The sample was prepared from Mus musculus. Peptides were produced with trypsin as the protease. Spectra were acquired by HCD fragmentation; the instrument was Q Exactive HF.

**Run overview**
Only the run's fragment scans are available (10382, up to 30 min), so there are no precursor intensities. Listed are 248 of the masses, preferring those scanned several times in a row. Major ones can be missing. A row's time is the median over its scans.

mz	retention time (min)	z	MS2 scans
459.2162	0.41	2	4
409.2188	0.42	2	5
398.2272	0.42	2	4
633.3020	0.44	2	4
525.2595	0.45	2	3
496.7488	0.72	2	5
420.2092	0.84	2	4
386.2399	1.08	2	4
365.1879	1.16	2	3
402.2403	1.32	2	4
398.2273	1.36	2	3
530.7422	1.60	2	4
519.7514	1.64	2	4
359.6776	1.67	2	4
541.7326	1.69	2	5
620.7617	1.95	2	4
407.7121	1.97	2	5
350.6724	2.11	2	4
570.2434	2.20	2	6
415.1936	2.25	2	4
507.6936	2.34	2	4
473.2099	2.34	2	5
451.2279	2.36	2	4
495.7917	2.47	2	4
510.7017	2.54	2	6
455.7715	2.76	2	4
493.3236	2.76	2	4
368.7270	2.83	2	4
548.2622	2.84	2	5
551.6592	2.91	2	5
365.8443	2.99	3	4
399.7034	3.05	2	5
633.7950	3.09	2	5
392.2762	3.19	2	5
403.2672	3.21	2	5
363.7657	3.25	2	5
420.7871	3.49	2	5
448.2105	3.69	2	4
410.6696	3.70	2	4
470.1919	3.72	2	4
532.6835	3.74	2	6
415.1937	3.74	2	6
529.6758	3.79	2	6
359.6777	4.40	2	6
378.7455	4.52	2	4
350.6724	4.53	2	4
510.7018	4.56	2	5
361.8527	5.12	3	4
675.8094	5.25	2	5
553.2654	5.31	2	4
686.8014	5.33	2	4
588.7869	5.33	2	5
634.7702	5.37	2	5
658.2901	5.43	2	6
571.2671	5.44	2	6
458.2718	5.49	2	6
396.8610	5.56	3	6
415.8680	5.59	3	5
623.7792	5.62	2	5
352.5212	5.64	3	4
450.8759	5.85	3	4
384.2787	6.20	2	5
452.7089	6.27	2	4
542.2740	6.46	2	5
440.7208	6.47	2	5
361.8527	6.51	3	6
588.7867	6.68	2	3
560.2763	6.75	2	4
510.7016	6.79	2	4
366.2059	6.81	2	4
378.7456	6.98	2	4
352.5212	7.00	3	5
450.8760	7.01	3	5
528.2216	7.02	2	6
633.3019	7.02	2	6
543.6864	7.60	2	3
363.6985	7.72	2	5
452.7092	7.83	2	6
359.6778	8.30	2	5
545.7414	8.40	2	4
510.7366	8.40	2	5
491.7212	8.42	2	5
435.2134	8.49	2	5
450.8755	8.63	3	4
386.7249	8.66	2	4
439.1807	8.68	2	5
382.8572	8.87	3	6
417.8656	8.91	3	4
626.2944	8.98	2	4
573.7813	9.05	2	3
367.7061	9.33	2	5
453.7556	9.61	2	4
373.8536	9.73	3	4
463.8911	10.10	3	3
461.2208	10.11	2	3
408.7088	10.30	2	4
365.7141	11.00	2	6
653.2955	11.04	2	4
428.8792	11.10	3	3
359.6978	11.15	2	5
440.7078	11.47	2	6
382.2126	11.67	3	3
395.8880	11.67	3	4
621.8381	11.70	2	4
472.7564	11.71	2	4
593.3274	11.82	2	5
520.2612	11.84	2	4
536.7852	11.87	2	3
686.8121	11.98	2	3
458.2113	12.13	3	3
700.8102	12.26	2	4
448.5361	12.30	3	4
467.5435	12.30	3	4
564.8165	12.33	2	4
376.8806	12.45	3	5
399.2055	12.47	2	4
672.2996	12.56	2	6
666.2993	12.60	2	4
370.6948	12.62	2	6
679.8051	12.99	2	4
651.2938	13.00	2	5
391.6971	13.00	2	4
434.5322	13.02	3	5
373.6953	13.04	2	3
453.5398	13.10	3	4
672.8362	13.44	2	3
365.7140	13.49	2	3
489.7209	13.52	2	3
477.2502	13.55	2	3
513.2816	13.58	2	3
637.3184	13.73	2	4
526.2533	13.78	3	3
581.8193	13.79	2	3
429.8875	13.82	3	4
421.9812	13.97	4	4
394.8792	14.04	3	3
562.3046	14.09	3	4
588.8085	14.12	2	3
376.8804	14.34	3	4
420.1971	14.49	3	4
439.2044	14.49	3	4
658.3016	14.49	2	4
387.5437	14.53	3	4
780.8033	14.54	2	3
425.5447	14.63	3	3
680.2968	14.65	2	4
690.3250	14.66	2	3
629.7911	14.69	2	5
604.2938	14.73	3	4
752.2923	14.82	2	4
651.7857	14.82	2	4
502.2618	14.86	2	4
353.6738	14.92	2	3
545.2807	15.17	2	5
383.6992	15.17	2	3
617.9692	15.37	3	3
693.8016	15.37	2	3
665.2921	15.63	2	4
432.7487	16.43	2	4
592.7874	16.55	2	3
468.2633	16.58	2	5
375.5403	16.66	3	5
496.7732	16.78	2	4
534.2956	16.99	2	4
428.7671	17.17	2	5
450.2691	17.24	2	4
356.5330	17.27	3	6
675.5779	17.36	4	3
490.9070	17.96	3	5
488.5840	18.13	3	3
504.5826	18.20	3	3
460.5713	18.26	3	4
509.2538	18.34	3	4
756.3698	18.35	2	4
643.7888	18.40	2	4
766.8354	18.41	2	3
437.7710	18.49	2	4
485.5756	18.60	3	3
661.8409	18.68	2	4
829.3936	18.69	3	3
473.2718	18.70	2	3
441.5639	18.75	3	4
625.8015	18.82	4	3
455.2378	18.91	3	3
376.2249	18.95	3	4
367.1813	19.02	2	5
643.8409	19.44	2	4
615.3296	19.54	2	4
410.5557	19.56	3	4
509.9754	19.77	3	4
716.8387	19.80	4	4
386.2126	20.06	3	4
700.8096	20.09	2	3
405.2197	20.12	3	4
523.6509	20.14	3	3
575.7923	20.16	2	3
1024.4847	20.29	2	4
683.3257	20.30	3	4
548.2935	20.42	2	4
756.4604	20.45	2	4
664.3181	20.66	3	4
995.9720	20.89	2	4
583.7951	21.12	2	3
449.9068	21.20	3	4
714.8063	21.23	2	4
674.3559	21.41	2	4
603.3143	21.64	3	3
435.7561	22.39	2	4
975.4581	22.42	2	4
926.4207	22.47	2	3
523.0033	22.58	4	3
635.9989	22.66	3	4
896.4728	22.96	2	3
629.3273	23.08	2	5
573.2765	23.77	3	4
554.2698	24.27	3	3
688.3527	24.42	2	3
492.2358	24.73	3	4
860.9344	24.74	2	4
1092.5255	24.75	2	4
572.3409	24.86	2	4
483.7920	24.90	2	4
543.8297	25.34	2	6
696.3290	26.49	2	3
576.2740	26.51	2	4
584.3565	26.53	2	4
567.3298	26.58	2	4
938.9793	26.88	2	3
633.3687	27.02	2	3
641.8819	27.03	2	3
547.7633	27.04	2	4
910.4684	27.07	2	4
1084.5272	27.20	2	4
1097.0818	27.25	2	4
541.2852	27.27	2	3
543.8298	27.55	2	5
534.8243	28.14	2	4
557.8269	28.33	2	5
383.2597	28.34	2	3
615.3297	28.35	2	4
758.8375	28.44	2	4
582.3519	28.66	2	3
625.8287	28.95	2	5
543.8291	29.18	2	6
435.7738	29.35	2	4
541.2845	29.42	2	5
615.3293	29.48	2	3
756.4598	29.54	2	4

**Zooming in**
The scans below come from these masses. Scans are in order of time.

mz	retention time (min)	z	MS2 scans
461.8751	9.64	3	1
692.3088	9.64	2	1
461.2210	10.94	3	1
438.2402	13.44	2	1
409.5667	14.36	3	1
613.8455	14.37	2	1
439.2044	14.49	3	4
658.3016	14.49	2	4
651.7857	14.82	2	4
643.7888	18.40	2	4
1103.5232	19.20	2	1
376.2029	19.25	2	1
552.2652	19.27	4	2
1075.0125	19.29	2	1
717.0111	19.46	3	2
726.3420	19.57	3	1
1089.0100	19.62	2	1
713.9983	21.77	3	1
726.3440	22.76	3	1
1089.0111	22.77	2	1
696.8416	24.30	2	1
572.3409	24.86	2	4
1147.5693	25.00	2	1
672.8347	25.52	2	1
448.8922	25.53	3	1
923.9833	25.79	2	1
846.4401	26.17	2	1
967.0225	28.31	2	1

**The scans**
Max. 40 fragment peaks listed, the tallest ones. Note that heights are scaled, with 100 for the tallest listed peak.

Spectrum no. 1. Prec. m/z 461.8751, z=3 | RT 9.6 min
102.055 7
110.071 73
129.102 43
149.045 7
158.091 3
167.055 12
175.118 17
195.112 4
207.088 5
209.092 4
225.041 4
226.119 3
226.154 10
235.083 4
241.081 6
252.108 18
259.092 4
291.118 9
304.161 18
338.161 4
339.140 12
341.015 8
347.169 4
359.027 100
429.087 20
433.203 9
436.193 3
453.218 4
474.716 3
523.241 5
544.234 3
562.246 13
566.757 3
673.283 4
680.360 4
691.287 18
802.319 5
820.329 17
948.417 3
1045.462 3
Ions assigned:
175.118: y1+
304.161: y2+
433.203: y3+
562.246: y4+
691.287: y5+
820.329: y6+
948.417: y7+
474.716: y7++
523.241: y8++
566.757: y9++
252.108: b2+
339.140: b3+
436.193: b4+
347.169: b6++
158.091: y1-NH3+
544.234: y4-H2O+
673.283: y5-H2O+
802.319: y6-H2O+
235.083: b2-NH3+
338.161: b6-H2O++
226.154: PK internal
241.081: EE-H2O internal
259.092: EE internal
102.055: immonium E
110.071: immonium H
Plausible peptides:
#1 HNSPKEEEEER: very strong

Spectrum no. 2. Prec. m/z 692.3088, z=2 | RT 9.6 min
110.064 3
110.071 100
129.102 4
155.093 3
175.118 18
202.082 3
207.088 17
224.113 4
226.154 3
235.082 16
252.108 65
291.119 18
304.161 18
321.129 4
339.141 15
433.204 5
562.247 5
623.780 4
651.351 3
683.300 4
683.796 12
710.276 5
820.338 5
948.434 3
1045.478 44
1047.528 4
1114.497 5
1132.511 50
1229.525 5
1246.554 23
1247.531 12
The same neutral mass as scan 1, at another charge and at about the same time. Recurring here: that scan's b2+, b3+, y1+, y2+, y3+, y4+, y6+ and y7+.
Ions assigned:
175.118: y1+
304.161: y2+
433.204: y3+
562.247: y4+
820.338: y6+
948.434: y7+
1045.478: y8+
1132.511: y9+
1246.554: y10+
623.780: y10++
252.108: b2+
339.141: b3+
1114.497: y9-H2O+
1229.525: y10-NH3+
235.082: b2-NH3+
321.129: b3-H2O+
224.113: a2+
683.300: parent-H2O++
683.796: parent-NH3++
202.082: NS internal
226.154: PK internal
110.071: immonium H
Plausible peptides:
#1 HNSPKEEEEER: very strong

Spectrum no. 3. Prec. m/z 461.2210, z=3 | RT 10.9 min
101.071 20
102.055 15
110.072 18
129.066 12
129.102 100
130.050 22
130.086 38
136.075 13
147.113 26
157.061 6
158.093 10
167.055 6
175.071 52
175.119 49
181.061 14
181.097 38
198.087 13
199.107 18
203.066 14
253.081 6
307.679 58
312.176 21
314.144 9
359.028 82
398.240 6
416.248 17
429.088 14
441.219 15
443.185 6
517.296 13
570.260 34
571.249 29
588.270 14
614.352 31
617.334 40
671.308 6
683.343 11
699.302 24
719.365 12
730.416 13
Ions assigned: -
Plausible peptides: unassigned

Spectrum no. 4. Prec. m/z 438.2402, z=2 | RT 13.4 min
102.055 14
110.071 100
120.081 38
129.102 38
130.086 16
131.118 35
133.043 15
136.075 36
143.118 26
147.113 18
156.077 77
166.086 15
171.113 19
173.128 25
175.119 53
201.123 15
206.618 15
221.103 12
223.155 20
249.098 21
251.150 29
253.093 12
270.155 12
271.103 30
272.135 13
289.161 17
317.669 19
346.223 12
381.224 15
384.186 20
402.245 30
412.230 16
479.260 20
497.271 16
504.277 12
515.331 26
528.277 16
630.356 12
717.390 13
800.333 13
Ions assigned:
156.077: y1+
271.103: y2+
384.186: y3+
497.271: y4+
317.669: y5++
253.093: y2-H2O+
479.260: y4-H2O+
110.071: immonium H
Plausible peptides:
#1 LQHLLDH: very strong

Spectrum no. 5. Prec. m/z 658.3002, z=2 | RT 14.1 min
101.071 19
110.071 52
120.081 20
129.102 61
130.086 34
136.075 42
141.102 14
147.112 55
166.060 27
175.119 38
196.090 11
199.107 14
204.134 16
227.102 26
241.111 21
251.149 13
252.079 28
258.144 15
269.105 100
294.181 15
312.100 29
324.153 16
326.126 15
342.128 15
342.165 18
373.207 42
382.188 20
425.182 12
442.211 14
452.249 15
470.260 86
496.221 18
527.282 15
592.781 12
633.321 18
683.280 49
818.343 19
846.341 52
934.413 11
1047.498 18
Ions assigned:
147.112: y1+
373.207: y3+
470.260: y4+
633.321: y5+
934.413: y7+
1047.498: y8+
592.781: y9++
269.105: b2+
382.188: b3+
683.280: b5+
846.341: b6+
129.102: y1-H2O+
130.086: y1-NH3+
258.144: y2-H2O+
452.249: y4-H2O+
241.111: a2+
818.343: a6+
199.107: PE-CO internal
227.102: PE internal
251.149: HL internal
324.153: PPE internal
110.071: immonium H
136.075: immonium Y
Plausible peptides:
#1 MHLED(+57.02)YPPEK: very weak
#2 MHLE(+57.02)DYPPEK: very weak

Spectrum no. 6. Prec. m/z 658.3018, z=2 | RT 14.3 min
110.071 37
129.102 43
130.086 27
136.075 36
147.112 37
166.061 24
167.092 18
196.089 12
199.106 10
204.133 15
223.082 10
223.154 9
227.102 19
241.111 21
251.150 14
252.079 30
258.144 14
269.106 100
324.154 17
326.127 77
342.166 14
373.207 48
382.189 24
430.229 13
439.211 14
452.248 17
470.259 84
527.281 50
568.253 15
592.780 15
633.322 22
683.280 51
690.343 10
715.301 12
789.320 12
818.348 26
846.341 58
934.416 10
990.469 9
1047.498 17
Ions assigned:
147.112: y1+
373.207: y3+
470.259: y4+
633.322: y5+
934.416: y7+
1047.498: y8+
592.780: y9++
269.106: b2+
382.189: b3+
568.253: b4+
683.280: b5+
846.341: b6+
129.102: y1-H2O+
130.086: y1-NH3+
258.144: y2-H2O+
452.248: y4-H2O+
241.111: a2+
818.348: a6+
199.106: PE-CO internal
223.154: HL-CO internal
227.102: PE internal
251.150: HL internal
324.154: PPE internal
110.071: immonium H
136.075: immonium Y
Plausible peptides:
#1 MHLE(+57.02)DYPPEK: moderate
#2 MHLED(+57.02)YPPEK: very weak

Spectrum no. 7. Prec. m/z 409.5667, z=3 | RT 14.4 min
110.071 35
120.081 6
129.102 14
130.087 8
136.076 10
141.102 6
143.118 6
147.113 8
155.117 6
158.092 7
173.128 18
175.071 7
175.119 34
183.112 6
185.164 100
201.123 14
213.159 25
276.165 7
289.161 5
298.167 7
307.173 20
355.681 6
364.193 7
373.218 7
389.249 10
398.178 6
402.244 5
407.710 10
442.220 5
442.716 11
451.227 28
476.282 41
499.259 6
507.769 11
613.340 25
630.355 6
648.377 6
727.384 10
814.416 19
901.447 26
Ions assigned:
175.119: y1+
276.165: y2+
389.249: y3+
476.282: y4+
613.340: y5+
307.173: y5++
727.384: y6+
364.193: y6++
814.416: y7+
407.710: y7++
901.447: y8+
451.227: y8++
507.769: y9++
213.159: b2+
158.092: y1-NH3+
298.167: y5-H2O++
355.681: y6-NH3++
442.220: y8-H2O++
442.716: y8-NH3++
499.259: y9-NH3++
185.164: a2+
173.128: LS-CO internal
175.071: SS internal
183.112: LS-H2O internal
201.123: LS internal
110.071: immonium H
Plausible peptides:
#1 LVLSSNHSLTR: very strong

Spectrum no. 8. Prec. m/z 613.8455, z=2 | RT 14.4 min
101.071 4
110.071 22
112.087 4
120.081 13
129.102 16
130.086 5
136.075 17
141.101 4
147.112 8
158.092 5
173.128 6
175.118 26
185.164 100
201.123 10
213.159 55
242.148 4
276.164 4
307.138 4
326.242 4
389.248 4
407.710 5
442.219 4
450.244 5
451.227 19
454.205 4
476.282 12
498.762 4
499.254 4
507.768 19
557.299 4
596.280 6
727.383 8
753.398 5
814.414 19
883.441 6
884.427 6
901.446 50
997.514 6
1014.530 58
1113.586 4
The same neutral mass as scan 7, at another charge and at about the same time. The peaks in common include scan 7's y3+, y4+, y6+, y7+, y7++, y8+, y8++ and y9++.
Ions assigned:
175.118: y1+
276.164: y2+
389.248: y3+
476.282: y4+
727.383: y6+
814.414: y7+
407.710: y7++
901.446: y8+
451.227: y8++
1014.530: y9+
507.768: y9++
557.299: y10++
213.159: b2+
326.242: b3+
158.092: y1-NH3+
883.441: y8-H2O+
884.427: y8-NH3+
442.219: y8-H2O++
498.762: y9-H2O++
499.254: y9-NH3++
185.164: a2+
173.128: LS-CO internal
201.123: LS internal
110.071: immonium H
112.087: immonium R-NH3
Plausible peptides:
#1 LVLSSNHSLTR: very strong

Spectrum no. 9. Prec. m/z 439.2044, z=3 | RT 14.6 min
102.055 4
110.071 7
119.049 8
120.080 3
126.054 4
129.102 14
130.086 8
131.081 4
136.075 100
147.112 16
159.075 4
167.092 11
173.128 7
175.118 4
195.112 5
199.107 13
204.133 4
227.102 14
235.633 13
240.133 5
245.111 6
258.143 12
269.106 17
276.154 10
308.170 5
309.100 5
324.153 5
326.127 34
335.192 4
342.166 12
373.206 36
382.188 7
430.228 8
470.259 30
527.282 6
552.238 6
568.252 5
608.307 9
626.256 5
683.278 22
Ions assigned:
147.112: y1+
276.154: y2+
373.206: y3+
470.259: y4+
235.633: y4++
326.127: b2+
568.252: b4+
683.278: b5+
129.102: y1-H2O+
130.086: y1-NH3+
258.143: y2-H2O+
195.112: PP internal
199.107: PE-CO internal
227.102: PE internal
308.170: H(+57.02)L internal
324.153: PPE internal
552.238: H(+57.02)LED internal
102.055: immonium E
110.071: immonium H
136.075: immonium Y
Plausible peptides:
#1 MH(+57.02)LEDYPPEK: weak
#2 MHLE(+57.02)DYPPEK: very weak
#3 M(+57.02)HLEDYPPEK: very weak

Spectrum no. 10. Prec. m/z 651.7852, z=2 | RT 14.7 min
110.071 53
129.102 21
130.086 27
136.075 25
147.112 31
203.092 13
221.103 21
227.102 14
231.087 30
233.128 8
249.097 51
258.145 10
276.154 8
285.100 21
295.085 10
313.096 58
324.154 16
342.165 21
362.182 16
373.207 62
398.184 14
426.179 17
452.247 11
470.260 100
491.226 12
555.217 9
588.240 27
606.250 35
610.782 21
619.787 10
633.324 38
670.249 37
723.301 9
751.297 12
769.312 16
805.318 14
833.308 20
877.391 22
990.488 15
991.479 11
Ions assigned:
147.112: y1+
276.154: y2+
373.207: y3+
470.260: y4+
633.324: y5+
877.391: y7+
313.096: b2+
426.179: b3+
555.217: b4+
670.249: b5+
833.308: b6+
129.102: y1-H2O+
130.086: y1-NH3+
258.145: y2-H2O+
452.247: y4-H2O+
249.097: b2-CH4SO+
295.085: b2-H2O+
362.182: b3-CH4SO+
491.226: b4-CH4SO+
606.250: b5-CH4SO+
769.312: b6-CH4SO+
285.100: a2+
398.184: a3+
805.318: a6+
619.787: parent-CH4SO++
227.102: PE internal
324.154: PPE internal
110.071: immonium H
136.075: immonium Y
Plausible peptides:
#1 (+27.99)-M(+15.99)HLEDYPPEK: strong

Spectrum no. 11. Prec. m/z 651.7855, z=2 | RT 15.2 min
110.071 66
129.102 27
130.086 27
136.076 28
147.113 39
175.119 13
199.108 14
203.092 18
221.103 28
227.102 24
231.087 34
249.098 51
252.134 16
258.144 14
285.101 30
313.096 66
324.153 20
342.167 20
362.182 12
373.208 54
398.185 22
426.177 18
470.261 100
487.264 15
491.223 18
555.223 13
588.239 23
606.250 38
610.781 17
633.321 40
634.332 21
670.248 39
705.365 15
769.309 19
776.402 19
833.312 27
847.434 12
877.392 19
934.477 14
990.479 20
The same precursor as scan 10. The peaks in common include that scan's b4+, b5+, b6+, y1+, y3+, y4+, y5+ and y7+.
Ions assigned:
147.113: y1+
373.208: y3+
470.261: y4+
633.321: y5+
877.392: y7+
990.479: y8+
313.096: b2+
426.177: b3+
555.223: b4+
670.248: b5+
833.312: b6+
129.102: y1-H2O+
130.086: y1-NH3+
258.144: y2-H2O+
249.098: b2-CH4SO+
362.182: b3-CH4SO+
491.223: b4-CH4SO+
606.250: b5-CH4SO+
769.309: b6-CH4SO+
285.101: a2+
398.185: a3+
199.108: PE-CO internal
227.102: PE internal
324.153: PPE internal
110.071: immonium H
136.076: immonium Y
Plausible peptides:
#1 (+27.99)-M(+15.99)HLEDYPPEK: moderate

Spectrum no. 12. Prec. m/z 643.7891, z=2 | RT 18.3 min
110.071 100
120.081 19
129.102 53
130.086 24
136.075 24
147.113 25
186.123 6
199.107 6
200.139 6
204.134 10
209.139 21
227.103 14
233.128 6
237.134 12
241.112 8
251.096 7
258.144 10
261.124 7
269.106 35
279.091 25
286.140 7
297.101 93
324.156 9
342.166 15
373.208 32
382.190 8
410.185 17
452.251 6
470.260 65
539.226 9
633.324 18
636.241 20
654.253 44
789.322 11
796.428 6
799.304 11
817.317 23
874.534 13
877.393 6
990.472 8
Relative to scan 10, the neutral mass is about 15.99 Da lighter. Recurring here: that scan's y1+, y3+, y4+, y5+ and y7+. Shifted by that mass: that scan's b2+ to 297.101, b3+ to 410.185, b4+ to 539.226, b5+ to 654.253, b6+ to 817.317.
Ions assigned:
147.113: y1+
373.208: y3+
470.260: y4+
633.324: y5+
877.393: y7+
990.472: y8+
297.101: b2+
410.185: b3+
539.226: b4+
654.253: b5+
817.317: b6+
129.102: y1-H2O+
130.086: y1-NH3+
258.144: y2-H2O+
452.251: y4-H2O+
279.091: b2-H2O+
636.241: b5-H2O+
799.304: b6-H2O+
269.106: a2+
382.190: a3+
789.322: a6+
199.107: PE-CO internal
227.103: PE internal
233.128: YP-CO internal
261.124: YP internal
324.156: PPE internal
110.071: immonium H
136.075: immonium Y
Plausible peptides:
#1 (+27.99)-MHLEDYPPEK: strong

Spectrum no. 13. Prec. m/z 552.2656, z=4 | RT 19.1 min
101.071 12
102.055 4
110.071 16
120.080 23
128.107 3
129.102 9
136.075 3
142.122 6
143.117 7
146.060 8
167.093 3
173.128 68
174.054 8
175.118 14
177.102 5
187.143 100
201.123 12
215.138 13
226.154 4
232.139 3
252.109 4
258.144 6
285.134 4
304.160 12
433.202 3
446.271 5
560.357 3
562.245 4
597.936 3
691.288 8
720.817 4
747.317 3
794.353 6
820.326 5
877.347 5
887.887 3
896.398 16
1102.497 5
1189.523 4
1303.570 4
Ions assigned:
175.118: y1+
304.160: y2+
433.202: y3+
562.245: y4+
691.288: y5+
820.326: y6+
1102.497: y8+
1189.523: y9+
1303.570: y10+
720.817: y11++
794.353: y12++
896.398: y14++
597.936: y14+++
215.138: b2+
887.887: y14-NH3++
187.143: a2+
173.128: LS-CO internal
201.123: LS internal
252.109: HN internal
258.144: SLG internal
285.134: FH internal
102.055: immonium E
110.071: immonium H
120.080: immonium F
Plausible peptides:
#1 TLSLGFFHNSPK(+57.02)EEEEER: weak
#2 TLSLGFFHNSPKE(+57.02)EEEER: very weak

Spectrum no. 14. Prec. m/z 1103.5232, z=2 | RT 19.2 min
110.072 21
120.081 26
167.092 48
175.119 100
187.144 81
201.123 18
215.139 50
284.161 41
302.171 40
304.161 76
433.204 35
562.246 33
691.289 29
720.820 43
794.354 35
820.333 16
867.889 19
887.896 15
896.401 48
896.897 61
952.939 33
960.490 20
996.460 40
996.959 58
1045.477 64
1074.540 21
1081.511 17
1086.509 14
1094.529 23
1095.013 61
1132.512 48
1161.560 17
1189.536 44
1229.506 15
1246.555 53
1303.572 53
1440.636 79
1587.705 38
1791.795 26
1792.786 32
Compared with scan 1, this peptide measures about 822.43 Da heavier. The peaks in common include that scan's y1+, y2+, y3+, y4+, y5+ and y6+. Shifted by that mass: that scan's b2+ to 1074.540 (b9+ here), b3+ to 1161.560 (b10+ here).
Ions assigned:
175.119: y1+
304.161: y2+
433.204: y3+
562.246: y4+
691.289: y5+
820.333: y6+
1045.477: y8+
1132.512: y9+
1246.555: y10+
1440.636: y11+
720.820: y11++
1587.705: y12+
794.354: y12++
867.889: y13++
1791.795: y14+
896.401: y14++
952.939: y15++
996.460: y16++
215.139: b2+
302.171: b3+
960.490: b8+
1074.540: b9+
1161.560: b10+
284.161: b3-H2O+
187.144: a2+
1095.013: parent-NH3++
201.123: LS internal
110.072: immonium H
120.081: immonium F
896.897: y14++ M+1
996.959: y16++ M+1
1792.786: y14+ M+1
Plausible peptides:
#1 TLSLGFFH(+57.02)NSPKEEEEER: strong

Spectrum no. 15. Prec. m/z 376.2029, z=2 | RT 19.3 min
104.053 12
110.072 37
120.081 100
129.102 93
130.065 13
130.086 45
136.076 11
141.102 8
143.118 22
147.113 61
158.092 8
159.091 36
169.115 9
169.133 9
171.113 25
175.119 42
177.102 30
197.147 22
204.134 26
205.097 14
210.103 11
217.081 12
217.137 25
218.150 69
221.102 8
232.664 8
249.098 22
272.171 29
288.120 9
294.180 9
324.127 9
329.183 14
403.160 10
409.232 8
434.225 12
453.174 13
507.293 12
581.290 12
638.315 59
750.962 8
Ions assigned:
147.113: y1+
218.150: y2+
434.225: y4+
581.290: y5+
638.315: y6+
171.113: b2+
129.102: y1-H2O+
130.086: y1-NH3+
329.183: y3-H2O+
143.118: a2+
177.102: GF-CO internal
205.097: GF internal
217.081: SE internal
288.120: SEA internal
120.081: immonium F
Plausible peptides:
#1 LGFSEAK: very strong

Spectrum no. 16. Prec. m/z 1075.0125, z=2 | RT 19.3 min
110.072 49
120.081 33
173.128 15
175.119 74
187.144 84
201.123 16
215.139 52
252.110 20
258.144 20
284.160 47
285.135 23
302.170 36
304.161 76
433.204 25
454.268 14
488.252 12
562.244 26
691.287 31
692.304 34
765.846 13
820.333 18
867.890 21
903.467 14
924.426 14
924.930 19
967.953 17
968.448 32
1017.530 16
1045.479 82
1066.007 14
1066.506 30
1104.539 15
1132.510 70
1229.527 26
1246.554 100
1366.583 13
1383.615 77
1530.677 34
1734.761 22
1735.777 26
Relative to scan 14, the neutral mass is about 57.02 Da lighter. Recurring here: scan 14's y2+, y3+, y4+, y5+, y6+, y8+, y9+ and y10+. Moved by the same mass, divided by the ion's charge: that scan's b8+ to 903.467, b9+ to 1017.530, b10+ to 1104.539, y11+ to 1383.615, y11++ to 692.304.
Ions assigned:
175.119: y1+
304.161: y2+
433.204: y3+
562.244: y4+
691.287: y5+
820.333: y6+
1045.479: y8+
1132.510: y9+
1246.554: y10+
1383.615: y11+
692.304: y11++
1530.677: y12+
765.846: y12++
1734.761: y14+
867.890: y14++
924.426: y15++
967.953: y16++
215.139: b2+
302.170: b3+
903.467: b8+
1017.530: b9+
1104.539: b10+
1229.527: y10-NH3+
1366.583: y11-NH3+
284.160: b3-H2O+
454.268: b5-H2O+
187.144: a2+
1066.007: parent-H2O++
1066.506: parent-NH3++
173.128: LS-CO internal
201.123: LS internal
252.110: HN internal
258.144: KE internal
285.135: FH internal
110.072: immonium H
120.081: immonium F
924.930: y15++ M+1
968.448: y16++ M+1
1735.777: y14+ M+1
Plausible peptides:
#1 TLSLGFFHNSPKEEEEER: very strong

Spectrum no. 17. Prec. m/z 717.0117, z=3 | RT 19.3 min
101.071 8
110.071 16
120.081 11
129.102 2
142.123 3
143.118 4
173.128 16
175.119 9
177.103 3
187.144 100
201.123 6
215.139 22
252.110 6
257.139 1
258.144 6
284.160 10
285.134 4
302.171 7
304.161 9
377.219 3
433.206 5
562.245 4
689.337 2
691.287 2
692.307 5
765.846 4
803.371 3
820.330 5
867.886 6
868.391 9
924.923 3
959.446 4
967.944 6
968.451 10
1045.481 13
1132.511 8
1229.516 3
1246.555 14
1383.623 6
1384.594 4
Same neutral mass as scan 16, in a different charge state and at about the same time. The peaks in common include that scan's y8+, y9+, y10+, y11+, y11++, y12++, y14++ and y16++.
Ions assigned:
175.119: y1+
304.161: y2+
433.206: y3+
562.245: y4+
691.287: y5+
820.330: y6+
1045.481: y8+
1132.511: y9+
1246.555: y10+
1383.623: y11+
692.307: y11++
765.846: y12++
867.886: y14++
967.944: y16++
215.139: b2+
302.171: b3+
1229.516: y10-NH3+
959.446: y16-NH3++
284.160: b3-H2O+
187.144: a2+
173.128: LS-CO internal
201.123: LS internal
252.110: HN internal
257.139: FH-CO internal
258.144: KE internal
285.134: FH internal
110.071: immonium H
120.081: immonium F
868.391: y14++ M+1
968.451: y16++ M+1
Plausible peptides:
#1 TLSLGFFHNSPKEEEEER: very strong

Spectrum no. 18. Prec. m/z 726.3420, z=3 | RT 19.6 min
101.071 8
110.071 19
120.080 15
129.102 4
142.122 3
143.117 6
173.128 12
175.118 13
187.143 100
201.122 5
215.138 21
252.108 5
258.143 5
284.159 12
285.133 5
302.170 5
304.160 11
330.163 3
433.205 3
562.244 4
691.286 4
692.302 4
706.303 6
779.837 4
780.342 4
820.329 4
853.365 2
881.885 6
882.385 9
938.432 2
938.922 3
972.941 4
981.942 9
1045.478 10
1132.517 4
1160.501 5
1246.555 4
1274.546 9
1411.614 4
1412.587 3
Compared with scan 17, the neutral mass is about 27.99 Da heavier. The peaks in common include scan 17's b3+, y1+, y2+, y3+, y4+, y5+, y6+ and y8+. Shifted by that mass, divided by the ion's charge: that scan's y9+ to 1160.501, y10+ to 1274.546, y11+ to 1411.614, y11++ to 706.303, y12++ to 779.837.
Ions assigned:
175.118: y1+
304.160: y2+
433.205: y3+
562.244: y4+
691.286: y5+
820.329: y6+
1045.478: y8+
1160.501: y9+
1274.546: y10+
1411.614: y11+
706.303: y11++
779.837: y12++
853.365: y13++
881.885: y14++
938.432: y15++
981.942: y16++
215.138: b2+
302.170: b3+
972.941: y16-H2O++
284.159: b3-H2O+
187.143: a2+
173.128: LS-CO internal
201.122: LS internal
252.108: HN internal
258.143: KE internal
285.133: FH internal
110.071: immonium H
120.080: immonium F
780.342: y12++ M+1
882.385: y14++ M+1
Plausible peptides:
#1 TLSLGFFHNS(+27.99)PKEEEEER: strong

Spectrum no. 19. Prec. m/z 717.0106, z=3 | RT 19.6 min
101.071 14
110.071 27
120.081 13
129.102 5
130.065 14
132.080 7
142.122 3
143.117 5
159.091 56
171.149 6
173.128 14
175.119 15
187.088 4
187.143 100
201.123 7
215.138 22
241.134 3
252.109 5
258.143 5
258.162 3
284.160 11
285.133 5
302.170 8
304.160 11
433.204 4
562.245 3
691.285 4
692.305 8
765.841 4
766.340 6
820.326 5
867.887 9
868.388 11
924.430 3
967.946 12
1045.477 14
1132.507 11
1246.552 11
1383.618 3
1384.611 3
Same neutral mass as scan 16, at another charge and at about the same time. Recurring here: scan 16's y9+, y10+, y11+, y11++, y12++, y14++, y15++ and y16++.
Ions assigned:
175.119: y1+
304.160: y2+
433.204: y3+
562.245: y4+
691.285: y5+
820.326: y6+
1045.477: y8+
1132.507: y9+
1246.552: y10+
1383.618: y11+
692.305: y11++
765.841: y12++
867.887: y14++
924.430: y15++
967.946: y16++
215.138: b2+
302.170: b3+
284.160: b3-H2O+
187.143: a2+
173.128: LS-CO internal
201.123: LS internal
252.109: HN internal
258.143: KE internal
285.133: FH internal
110.071: immonium H
120.081: immonium F
766.340: y12++ M+1
868.388: y14++ M+1
1384.611: y11+ M+1
Plausible peptides:
#1 TLSLGFFHNSPKEEEEER: very strong

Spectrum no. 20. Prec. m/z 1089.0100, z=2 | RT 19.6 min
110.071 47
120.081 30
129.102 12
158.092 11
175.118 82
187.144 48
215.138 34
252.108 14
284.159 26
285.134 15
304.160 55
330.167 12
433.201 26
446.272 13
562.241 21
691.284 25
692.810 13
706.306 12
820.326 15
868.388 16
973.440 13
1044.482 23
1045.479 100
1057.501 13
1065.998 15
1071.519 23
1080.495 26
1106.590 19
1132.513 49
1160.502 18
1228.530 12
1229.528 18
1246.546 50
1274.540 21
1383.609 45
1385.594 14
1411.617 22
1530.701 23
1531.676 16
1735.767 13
Ions assigned:
175.118: y1+
304.160: y2+
433.201: y3+
562.241: y4+
691.284: y5+
820.326: y6+
1045.479: y8+
1132.513: y9+
1246.546: y10+
1383.609: y11+
1530.701: y12+
215.138: b2+
330.167: b3+
158.092: y1-NH3+
1228.530: y10-H2O+
1229.528: y10-NH3+
973.440: y16-NH3++
187.144: a2+
1080.495: parent-NH3++
252.108: HN internal
285.134: FH internal
110.071: immonium H
120.081: immonium F
Plausible peptides:
#1 TLS(+27.99)LGFFHNSPKEEEEER: weak
#2 (+27.99)-TLSLGFFHNSPKEEEEER: very weak

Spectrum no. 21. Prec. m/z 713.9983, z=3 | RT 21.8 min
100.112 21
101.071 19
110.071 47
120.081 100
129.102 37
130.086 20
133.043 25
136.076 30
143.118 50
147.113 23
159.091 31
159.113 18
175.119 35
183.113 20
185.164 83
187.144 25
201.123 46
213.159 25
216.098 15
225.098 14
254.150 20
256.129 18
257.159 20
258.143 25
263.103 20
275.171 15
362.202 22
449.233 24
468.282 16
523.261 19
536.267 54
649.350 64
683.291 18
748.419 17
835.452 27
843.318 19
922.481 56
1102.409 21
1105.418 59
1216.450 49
Ions assigned:
147.113: y1+
275.171: y2+
362.202: y3+
449.233: y4+
536.267: y5+
649.350: y6+
748.419: y7+
835.452: y8+
922.481: y9+
258.143: b3+
523.261: b5+
683.291: b6+
843.318: b7+
1105.418: b9+
129.102: y1-H2O+
130.086: y1-NH3+
257.159: y2-H2O+
143.118: a2+
183.113: LS-H2O internal
185.164: VL-CO internal
201.123: LS internal
213.159: VL internal
216.098: SQ internal
225.098: SH internal
263.103: FD internal
101.071: immonium Q
110.071: immonium H
120.081: immonium F
133.043: immonium C(cam)
Plausible peptides:
#1 GLSHQC(+57.02)C(+57.02)FDISSVLSSSQK: very strong

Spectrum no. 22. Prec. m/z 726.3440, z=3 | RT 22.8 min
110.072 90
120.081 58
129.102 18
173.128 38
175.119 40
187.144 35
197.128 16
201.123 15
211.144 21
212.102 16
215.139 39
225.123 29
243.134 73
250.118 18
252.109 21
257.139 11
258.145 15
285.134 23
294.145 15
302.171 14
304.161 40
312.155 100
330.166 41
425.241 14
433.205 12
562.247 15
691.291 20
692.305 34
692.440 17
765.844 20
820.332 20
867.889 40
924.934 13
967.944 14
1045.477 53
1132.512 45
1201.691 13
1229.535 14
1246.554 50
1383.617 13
The same precursor as scan 18, but 3 min later. A modification may sit on another residue here, which would move the fragments between the two sites. Recurring here: that scan's y1+, y2+, y3+, y4+, y5+, y6+ and y8+.
Ions assigned:
175.119: y1+
304.161: y2+
433.205: y3+
562.247: y4+
691.291: y5+
820.332: y6+
1045.477: y8+
1132.512: y9+
1246.554: y10+
1383.617: y11+
692.305: y11++
765.844: y12++
867.889: y14++
967.944: y16++
243.134: b2+
330.166: b3+
1229.535: y10-NH3+
225.123: b2-H2O+
312.155: b3-H2O+
425.241: b4-H2O+
215.139: a2+
302.171: a3+
173.128: LS-CO internal
201.123: LS internal
252.109: HN internal
257.139: FH-CO internal
258.145: KE internal
285.134: FH internal
110.072: immonium H
120.081: immonium F
Plausible peptides:
#1 (+27.99)-TLSLGFFHNSPKEEEEER: strong

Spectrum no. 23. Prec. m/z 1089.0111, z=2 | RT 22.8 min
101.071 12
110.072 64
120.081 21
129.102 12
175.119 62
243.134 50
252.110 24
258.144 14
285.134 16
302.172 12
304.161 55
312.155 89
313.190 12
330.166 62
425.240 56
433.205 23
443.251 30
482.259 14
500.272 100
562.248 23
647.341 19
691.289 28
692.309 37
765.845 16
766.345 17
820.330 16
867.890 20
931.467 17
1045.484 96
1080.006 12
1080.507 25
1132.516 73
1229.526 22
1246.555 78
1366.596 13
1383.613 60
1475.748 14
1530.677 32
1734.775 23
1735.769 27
Same neutral mass as scan 22, in a different charge state and at about the same time. Shared peaks include scan 22's y6+, y8+, y9+, y10+, y11+, y11++, y12++ and y14++.
Ions assigned:
175.119: y1+
304.161: y2+
433.205: y3+
562.248: y4+
691.289: y5+
820.330: y6+
1045.484: y8+
1132.516: y9+
1246.555: y10+
1383.613: y11+
692.309: y11++
1530.677: y12+
765.845: y12++
1734.775: y14+
867.890: y14++
243.134: b2+
330.166: b3+
443.251: b4+
500.272: b5+
647.341: b6+
931.467: b8+
1229.526: y10-NH3+
1366.596: y11-NH3+
312.155: b3-H2O+
425.240: b4-H2O+
482.259: b5-H2O+
302.172: a3+
1080.006: parent-H2O++
1080.507: parent-NH3++
252.110: HN internal
258.144: KE internal
285.134: FH internal
110.072: immonium H
120.081: immonium F
766.345: y12++ M+1
1735.769: y14+ M+1
Plausible peptides:
#1 (+27.99)-TLSLGFFHNSPKEEEEER: strong

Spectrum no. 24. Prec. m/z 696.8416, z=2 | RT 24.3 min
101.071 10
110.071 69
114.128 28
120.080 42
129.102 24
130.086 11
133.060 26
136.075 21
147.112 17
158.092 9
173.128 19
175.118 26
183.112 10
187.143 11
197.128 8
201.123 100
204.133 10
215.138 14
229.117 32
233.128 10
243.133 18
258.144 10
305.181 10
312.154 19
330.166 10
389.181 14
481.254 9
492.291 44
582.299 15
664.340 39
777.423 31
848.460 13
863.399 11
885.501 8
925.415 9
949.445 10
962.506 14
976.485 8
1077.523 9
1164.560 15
Ions assigned:
175.118: y1+
492.291: y4+
664.340: y6+
777.423: y7+
848.460: y8+
962.506: y9+
1077.523: y10+
1164.560: y11+
229.117: b2+
158.092: y1-NH3+
201.123: a2+
120.080: immonium F
Plausible peptides:
#1 DLSDNALGDFGIR: very strong

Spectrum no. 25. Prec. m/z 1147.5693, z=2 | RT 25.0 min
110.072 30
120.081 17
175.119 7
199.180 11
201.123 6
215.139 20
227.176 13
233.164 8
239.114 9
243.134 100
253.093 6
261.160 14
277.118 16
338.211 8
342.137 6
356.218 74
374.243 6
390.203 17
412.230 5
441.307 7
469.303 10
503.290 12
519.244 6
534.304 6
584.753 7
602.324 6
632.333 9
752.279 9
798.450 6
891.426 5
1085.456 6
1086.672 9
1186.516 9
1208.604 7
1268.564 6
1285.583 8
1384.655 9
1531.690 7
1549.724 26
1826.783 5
Ions assigned:
602.324: y5+
798.450: y7+
1208.604: y11+
1549.724: y14+
243.134: b2+
356.218: b3+
469.303: b4+
338.211: b3-H2O+
215.139: a2+
441.307: a4+
199.180: LL-CO internal
201.123: TV internal
227.176: LL internal
233.164: LF-CO internal
239.114: HT internal
261.160: LF internal
277.118: FE internal
374.243: LLF internal
390.203: LFE internal
503.290: ELLF internal
534.304: PVHTV internal
110.072: immonium H
120.081: immonium F
Plausible peptides:
#1 LELLFEPEDGHSEPVHTVVF: strong

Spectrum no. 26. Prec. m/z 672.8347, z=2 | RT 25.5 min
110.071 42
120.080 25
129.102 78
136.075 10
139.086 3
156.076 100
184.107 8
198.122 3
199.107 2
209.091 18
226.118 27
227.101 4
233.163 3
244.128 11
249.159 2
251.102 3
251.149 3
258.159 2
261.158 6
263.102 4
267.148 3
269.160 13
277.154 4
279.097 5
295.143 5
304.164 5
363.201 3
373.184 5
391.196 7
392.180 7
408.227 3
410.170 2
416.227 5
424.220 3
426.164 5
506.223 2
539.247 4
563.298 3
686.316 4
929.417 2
Ions assigned:
156.076: y1+
269.160: y2+
416.227: y3+
563.298: y4+
244.128: b2+
391.196: b3+
506.223: b4+
251.149: y2-H2O+
226.118: b2-H2O+
227.101: b2-NH3+
373.184: b3-H2O+
363.201: a3+
233.163: LF-CO internal
249.159: YL-CO internal
251.102: DY-CO internal
261.158: LF internal
263.102: FD internal
267.148: FF-CO internal
277.154: YL internal
279.097: DY internal
295.143: FF internal
392.180: DYL internal
408.227: LFF internal
424.220: YLF internal
426.164: FDY internal
539.247: FDYL internal
110.071: immonium H
120.080: immonium F
136.075: immonium Y
Plausible peptides:
#1 DKFDYLFFIH: very strong

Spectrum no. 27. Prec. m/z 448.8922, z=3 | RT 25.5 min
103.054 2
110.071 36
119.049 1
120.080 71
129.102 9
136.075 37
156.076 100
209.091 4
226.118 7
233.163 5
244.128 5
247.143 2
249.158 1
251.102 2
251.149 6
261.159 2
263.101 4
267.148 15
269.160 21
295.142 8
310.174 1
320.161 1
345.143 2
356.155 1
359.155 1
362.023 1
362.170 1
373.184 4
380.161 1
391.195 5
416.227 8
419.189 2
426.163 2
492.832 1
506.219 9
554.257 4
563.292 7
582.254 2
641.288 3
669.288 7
The same neutral mass as scan 26, at another charge and at about the same time. Recurring here: scan 26's b2+, b3+, b4+, y1+, y2+, y3+ and y4+.
Ions assigned:
156.076: y1+
269.160: y2+
416.227: y3+
563.292: y4+
244.128: b2+
391.195: b3+
506.219: b4+
669.288: b5+
251.149: y2-H2O+
226.118: b2-H2O+
373.184: b3-H2O+
641.288: a5+
233.163: LF-CO internal
261.159: LF internal
263.101: FD internal
267.148: FF-CO internal
295.142: FF internal
426.163: FDY internal
554.257: KFDY internal
110.071: immonium H
120.080: immonium F
136.075: immonium Y
Plausible peptides:
#1 DKFDYLFFIH: very strong

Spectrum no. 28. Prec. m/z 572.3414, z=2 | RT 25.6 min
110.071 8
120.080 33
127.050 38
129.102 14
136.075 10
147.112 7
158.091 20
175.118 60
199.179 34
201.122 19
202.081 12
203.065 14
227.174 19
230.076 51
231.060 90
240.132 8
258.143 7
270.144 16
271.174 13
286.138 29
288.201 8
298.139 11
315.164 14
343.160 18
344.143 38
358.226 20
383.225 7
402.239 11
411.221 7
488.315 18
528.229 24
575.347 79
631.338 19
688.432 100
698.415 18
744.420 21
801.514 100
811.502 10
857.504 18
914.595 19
Ions assigned:
175.118: y1+
288.201: y2+
488.315: y4+
358.226: y6++
201.122: b2+
158.091: y1-NH3+
271.174: y2-NH3+
411.221: b4-H2O+
Plausible peptides:
#1 LSLDARSLLR: very weak
#2 S(+27.99)DLLKLWIK: very weak
#3 SDLLK(+27.99)LWIK: very weak
#4 (+27.99)-SDLLKLWIK: very weak

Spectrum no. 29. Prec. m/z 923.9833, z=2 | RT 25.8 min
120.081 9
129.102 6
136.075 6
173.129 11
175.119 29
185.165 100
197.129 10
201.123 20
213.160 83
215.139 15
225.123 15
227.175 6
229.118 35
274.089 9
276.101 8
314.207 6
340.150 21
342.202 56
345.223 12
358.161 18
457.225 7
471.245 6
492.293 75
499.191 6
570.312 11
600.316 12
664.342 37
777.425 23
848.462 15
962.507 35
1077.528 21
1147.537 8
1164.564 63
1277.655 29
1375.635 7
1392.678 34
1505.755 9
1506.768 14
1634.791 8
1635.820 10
Compared with scan 24, this peptide measures about 454.28 Da heavier. Recurring here: that scan's y1+, y4+, y6+, y7+, y8+, y9+, y10+ and y11+.
Ions assigned:
175.119: y1+
345.223: y3+
492.293: y4+
664.342: y6+
777.425: y7+
848.462: y8+
962.507: y9+
1077.528: y10+
1164.564: y11+
1277.655: y12+
1392.678: y13+
1505.755: y14+
1634.791: y15+
213.160: b2+
342.202: b3+
570.312: b5+
1147.537: y11-NH3+
185.165: a2+
314.207: a3+
173.129: LS-CO internal
201.123: LS internal
229.118: VE internal
340.150: ELD-H2O internal
358.161: ELD internal
471.245: ELDL internal
120.081: immonium F
1506.768: y14+ M+1
Plausible peptides:
#1 LVELDLSDNALGDFGIR: very strong

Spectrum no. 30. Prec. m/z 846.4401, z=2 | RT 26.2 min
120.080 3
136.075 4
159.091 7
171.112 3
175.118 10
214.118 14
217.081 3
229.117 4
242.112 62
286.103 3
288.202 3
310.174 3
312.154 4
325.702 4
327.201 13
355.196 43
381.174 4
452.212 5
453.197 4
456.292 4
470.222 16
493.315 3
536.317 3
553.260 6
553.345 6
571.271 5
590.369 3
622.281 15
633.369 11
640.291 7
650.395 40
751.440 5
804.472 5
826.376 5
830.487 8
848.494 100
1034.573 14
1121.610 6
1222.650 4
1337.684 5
Ions assigned:
175.118: y1+
288.202: y2+
456.292: y4+
553.345: y5+
650.395: y6+
751.440: y7+
848.494: y8+
1034.573: y9+
1121.610: y10+
1222.650: y11+
1337.684: y12+
242.112: b2+
355.196: b3+
470.222: b4+
571.271: b5+
536.317: y5-NH3+
633.369: y6-NH3+
830.487: y8-H2O+
452.212: b4-H2O+
453.197: b4-NH3+
553.260: b5-H2O+
640.291: b6-H2O+
826.376: b7-H2O+
214.118: a2+
327.201: a3+
217.081: DT internal
229.117: LD internal
159.091: immonium W
Plausible peptides:
#1 (+27.99)-NVLDTSWPTPPPALR: strong

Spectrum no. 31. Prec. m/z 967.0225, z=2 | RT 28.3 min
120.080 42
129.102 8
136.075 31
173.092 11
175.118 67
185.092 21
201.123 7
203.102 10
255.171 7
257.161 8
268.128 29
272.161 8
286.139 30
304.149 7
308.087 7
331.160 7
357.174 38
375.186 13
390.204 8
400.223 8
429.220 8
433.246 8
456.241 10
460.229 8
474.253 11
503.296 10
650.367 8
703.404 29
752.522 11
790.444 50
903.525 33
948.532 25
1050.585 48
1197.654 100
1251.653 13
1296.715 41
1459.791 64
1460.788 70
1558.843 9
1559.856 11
Ions assigned:
175.118: y1+
390.204: y3+
503.296: y4+
703.404: y6+
790.444: y7+
903.525: y8+
1050.585: y9+
1197.654: y10+
1296.715: y11+
1459.791: y12+
1558.843: y13+
203.102: b2+
304.149: b3+
375.186: b4+
474.253: b5+
185.092: b2-H2O+
286.139: b3-H2O+
357.174: b4-H2O+
456.241: b5-H2O+
173.092: TA internal
201.123: LS internal
272.161: TAV internal
120.080: immonium F
136.075: immonium Y
1460.788: y12+ M+1
1559.856: y13+ M+1
Plausible peptides:
#1 TTTAVYVFFLSSLLQSR: very strong

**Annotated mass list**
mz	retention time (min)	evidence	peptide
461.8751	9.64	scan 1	HNSPKEEEEER
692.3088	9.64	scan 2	HNSPKEEEEER
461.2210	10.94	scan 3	no label
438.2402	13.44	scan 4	LQHLLDH
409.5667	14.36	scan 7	LVLSSNHSLTR
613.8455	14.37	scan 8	LVLSSNHSLTR
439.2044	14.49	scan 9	MH(+57.02)LEDYPPEK (only a guess)
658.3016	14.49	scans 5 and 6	MHLE(+57.02)DYPPEK (uncertain)
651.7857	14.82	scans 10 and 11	(+27.99)-M(+15.99)HLEDYPPEK
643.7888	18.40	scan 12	(+27.99)-MHLEDYPPEK
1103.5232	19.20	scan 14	TLSLGFFH(+57.02)NSPKEEEEER
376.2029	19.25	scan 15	LGFSEAK
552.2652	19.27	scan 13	TLSLGFFHNSPK(+57.02)EEEEER (only a guess)
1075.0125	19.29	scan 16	TLSLGFFHNSPKEEEEER
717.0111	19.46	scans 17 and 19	TLSLGFFHNSPKEEEEER
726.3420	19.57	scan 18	TLSLGFFHNS(+27.99)PKEEEEER
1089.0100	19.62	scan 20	TLS(+27.99)LGFFHNSPKEEEEER (only a guess)
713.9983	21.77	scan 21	GLSHQC(+57.02)C(+57.02)FDISSVLSSSQK
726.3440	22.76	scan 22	(+27.99)-TLSLGFFHNSPKEEEEER
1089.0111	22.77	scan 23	(+27.99)-TLSLGFFHNSPKEEEEER
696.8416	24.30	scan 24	DLSDNALGDFGIR
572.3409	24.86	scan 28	LSLDARSLLR (only a guess)
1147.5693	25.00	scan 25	LELLFEPEDGHSEPVHTVVF
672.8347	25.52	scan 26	DKFDYLFFIH
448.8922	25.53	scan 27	DKFDYLFFIH
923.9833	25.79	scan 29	LVELDLSDNALGDFGIR
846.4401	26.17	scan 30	(+27.99)-NVLDTSWPTPPPALR
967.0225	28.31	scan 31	TTTAVYVFFLSSLLQSR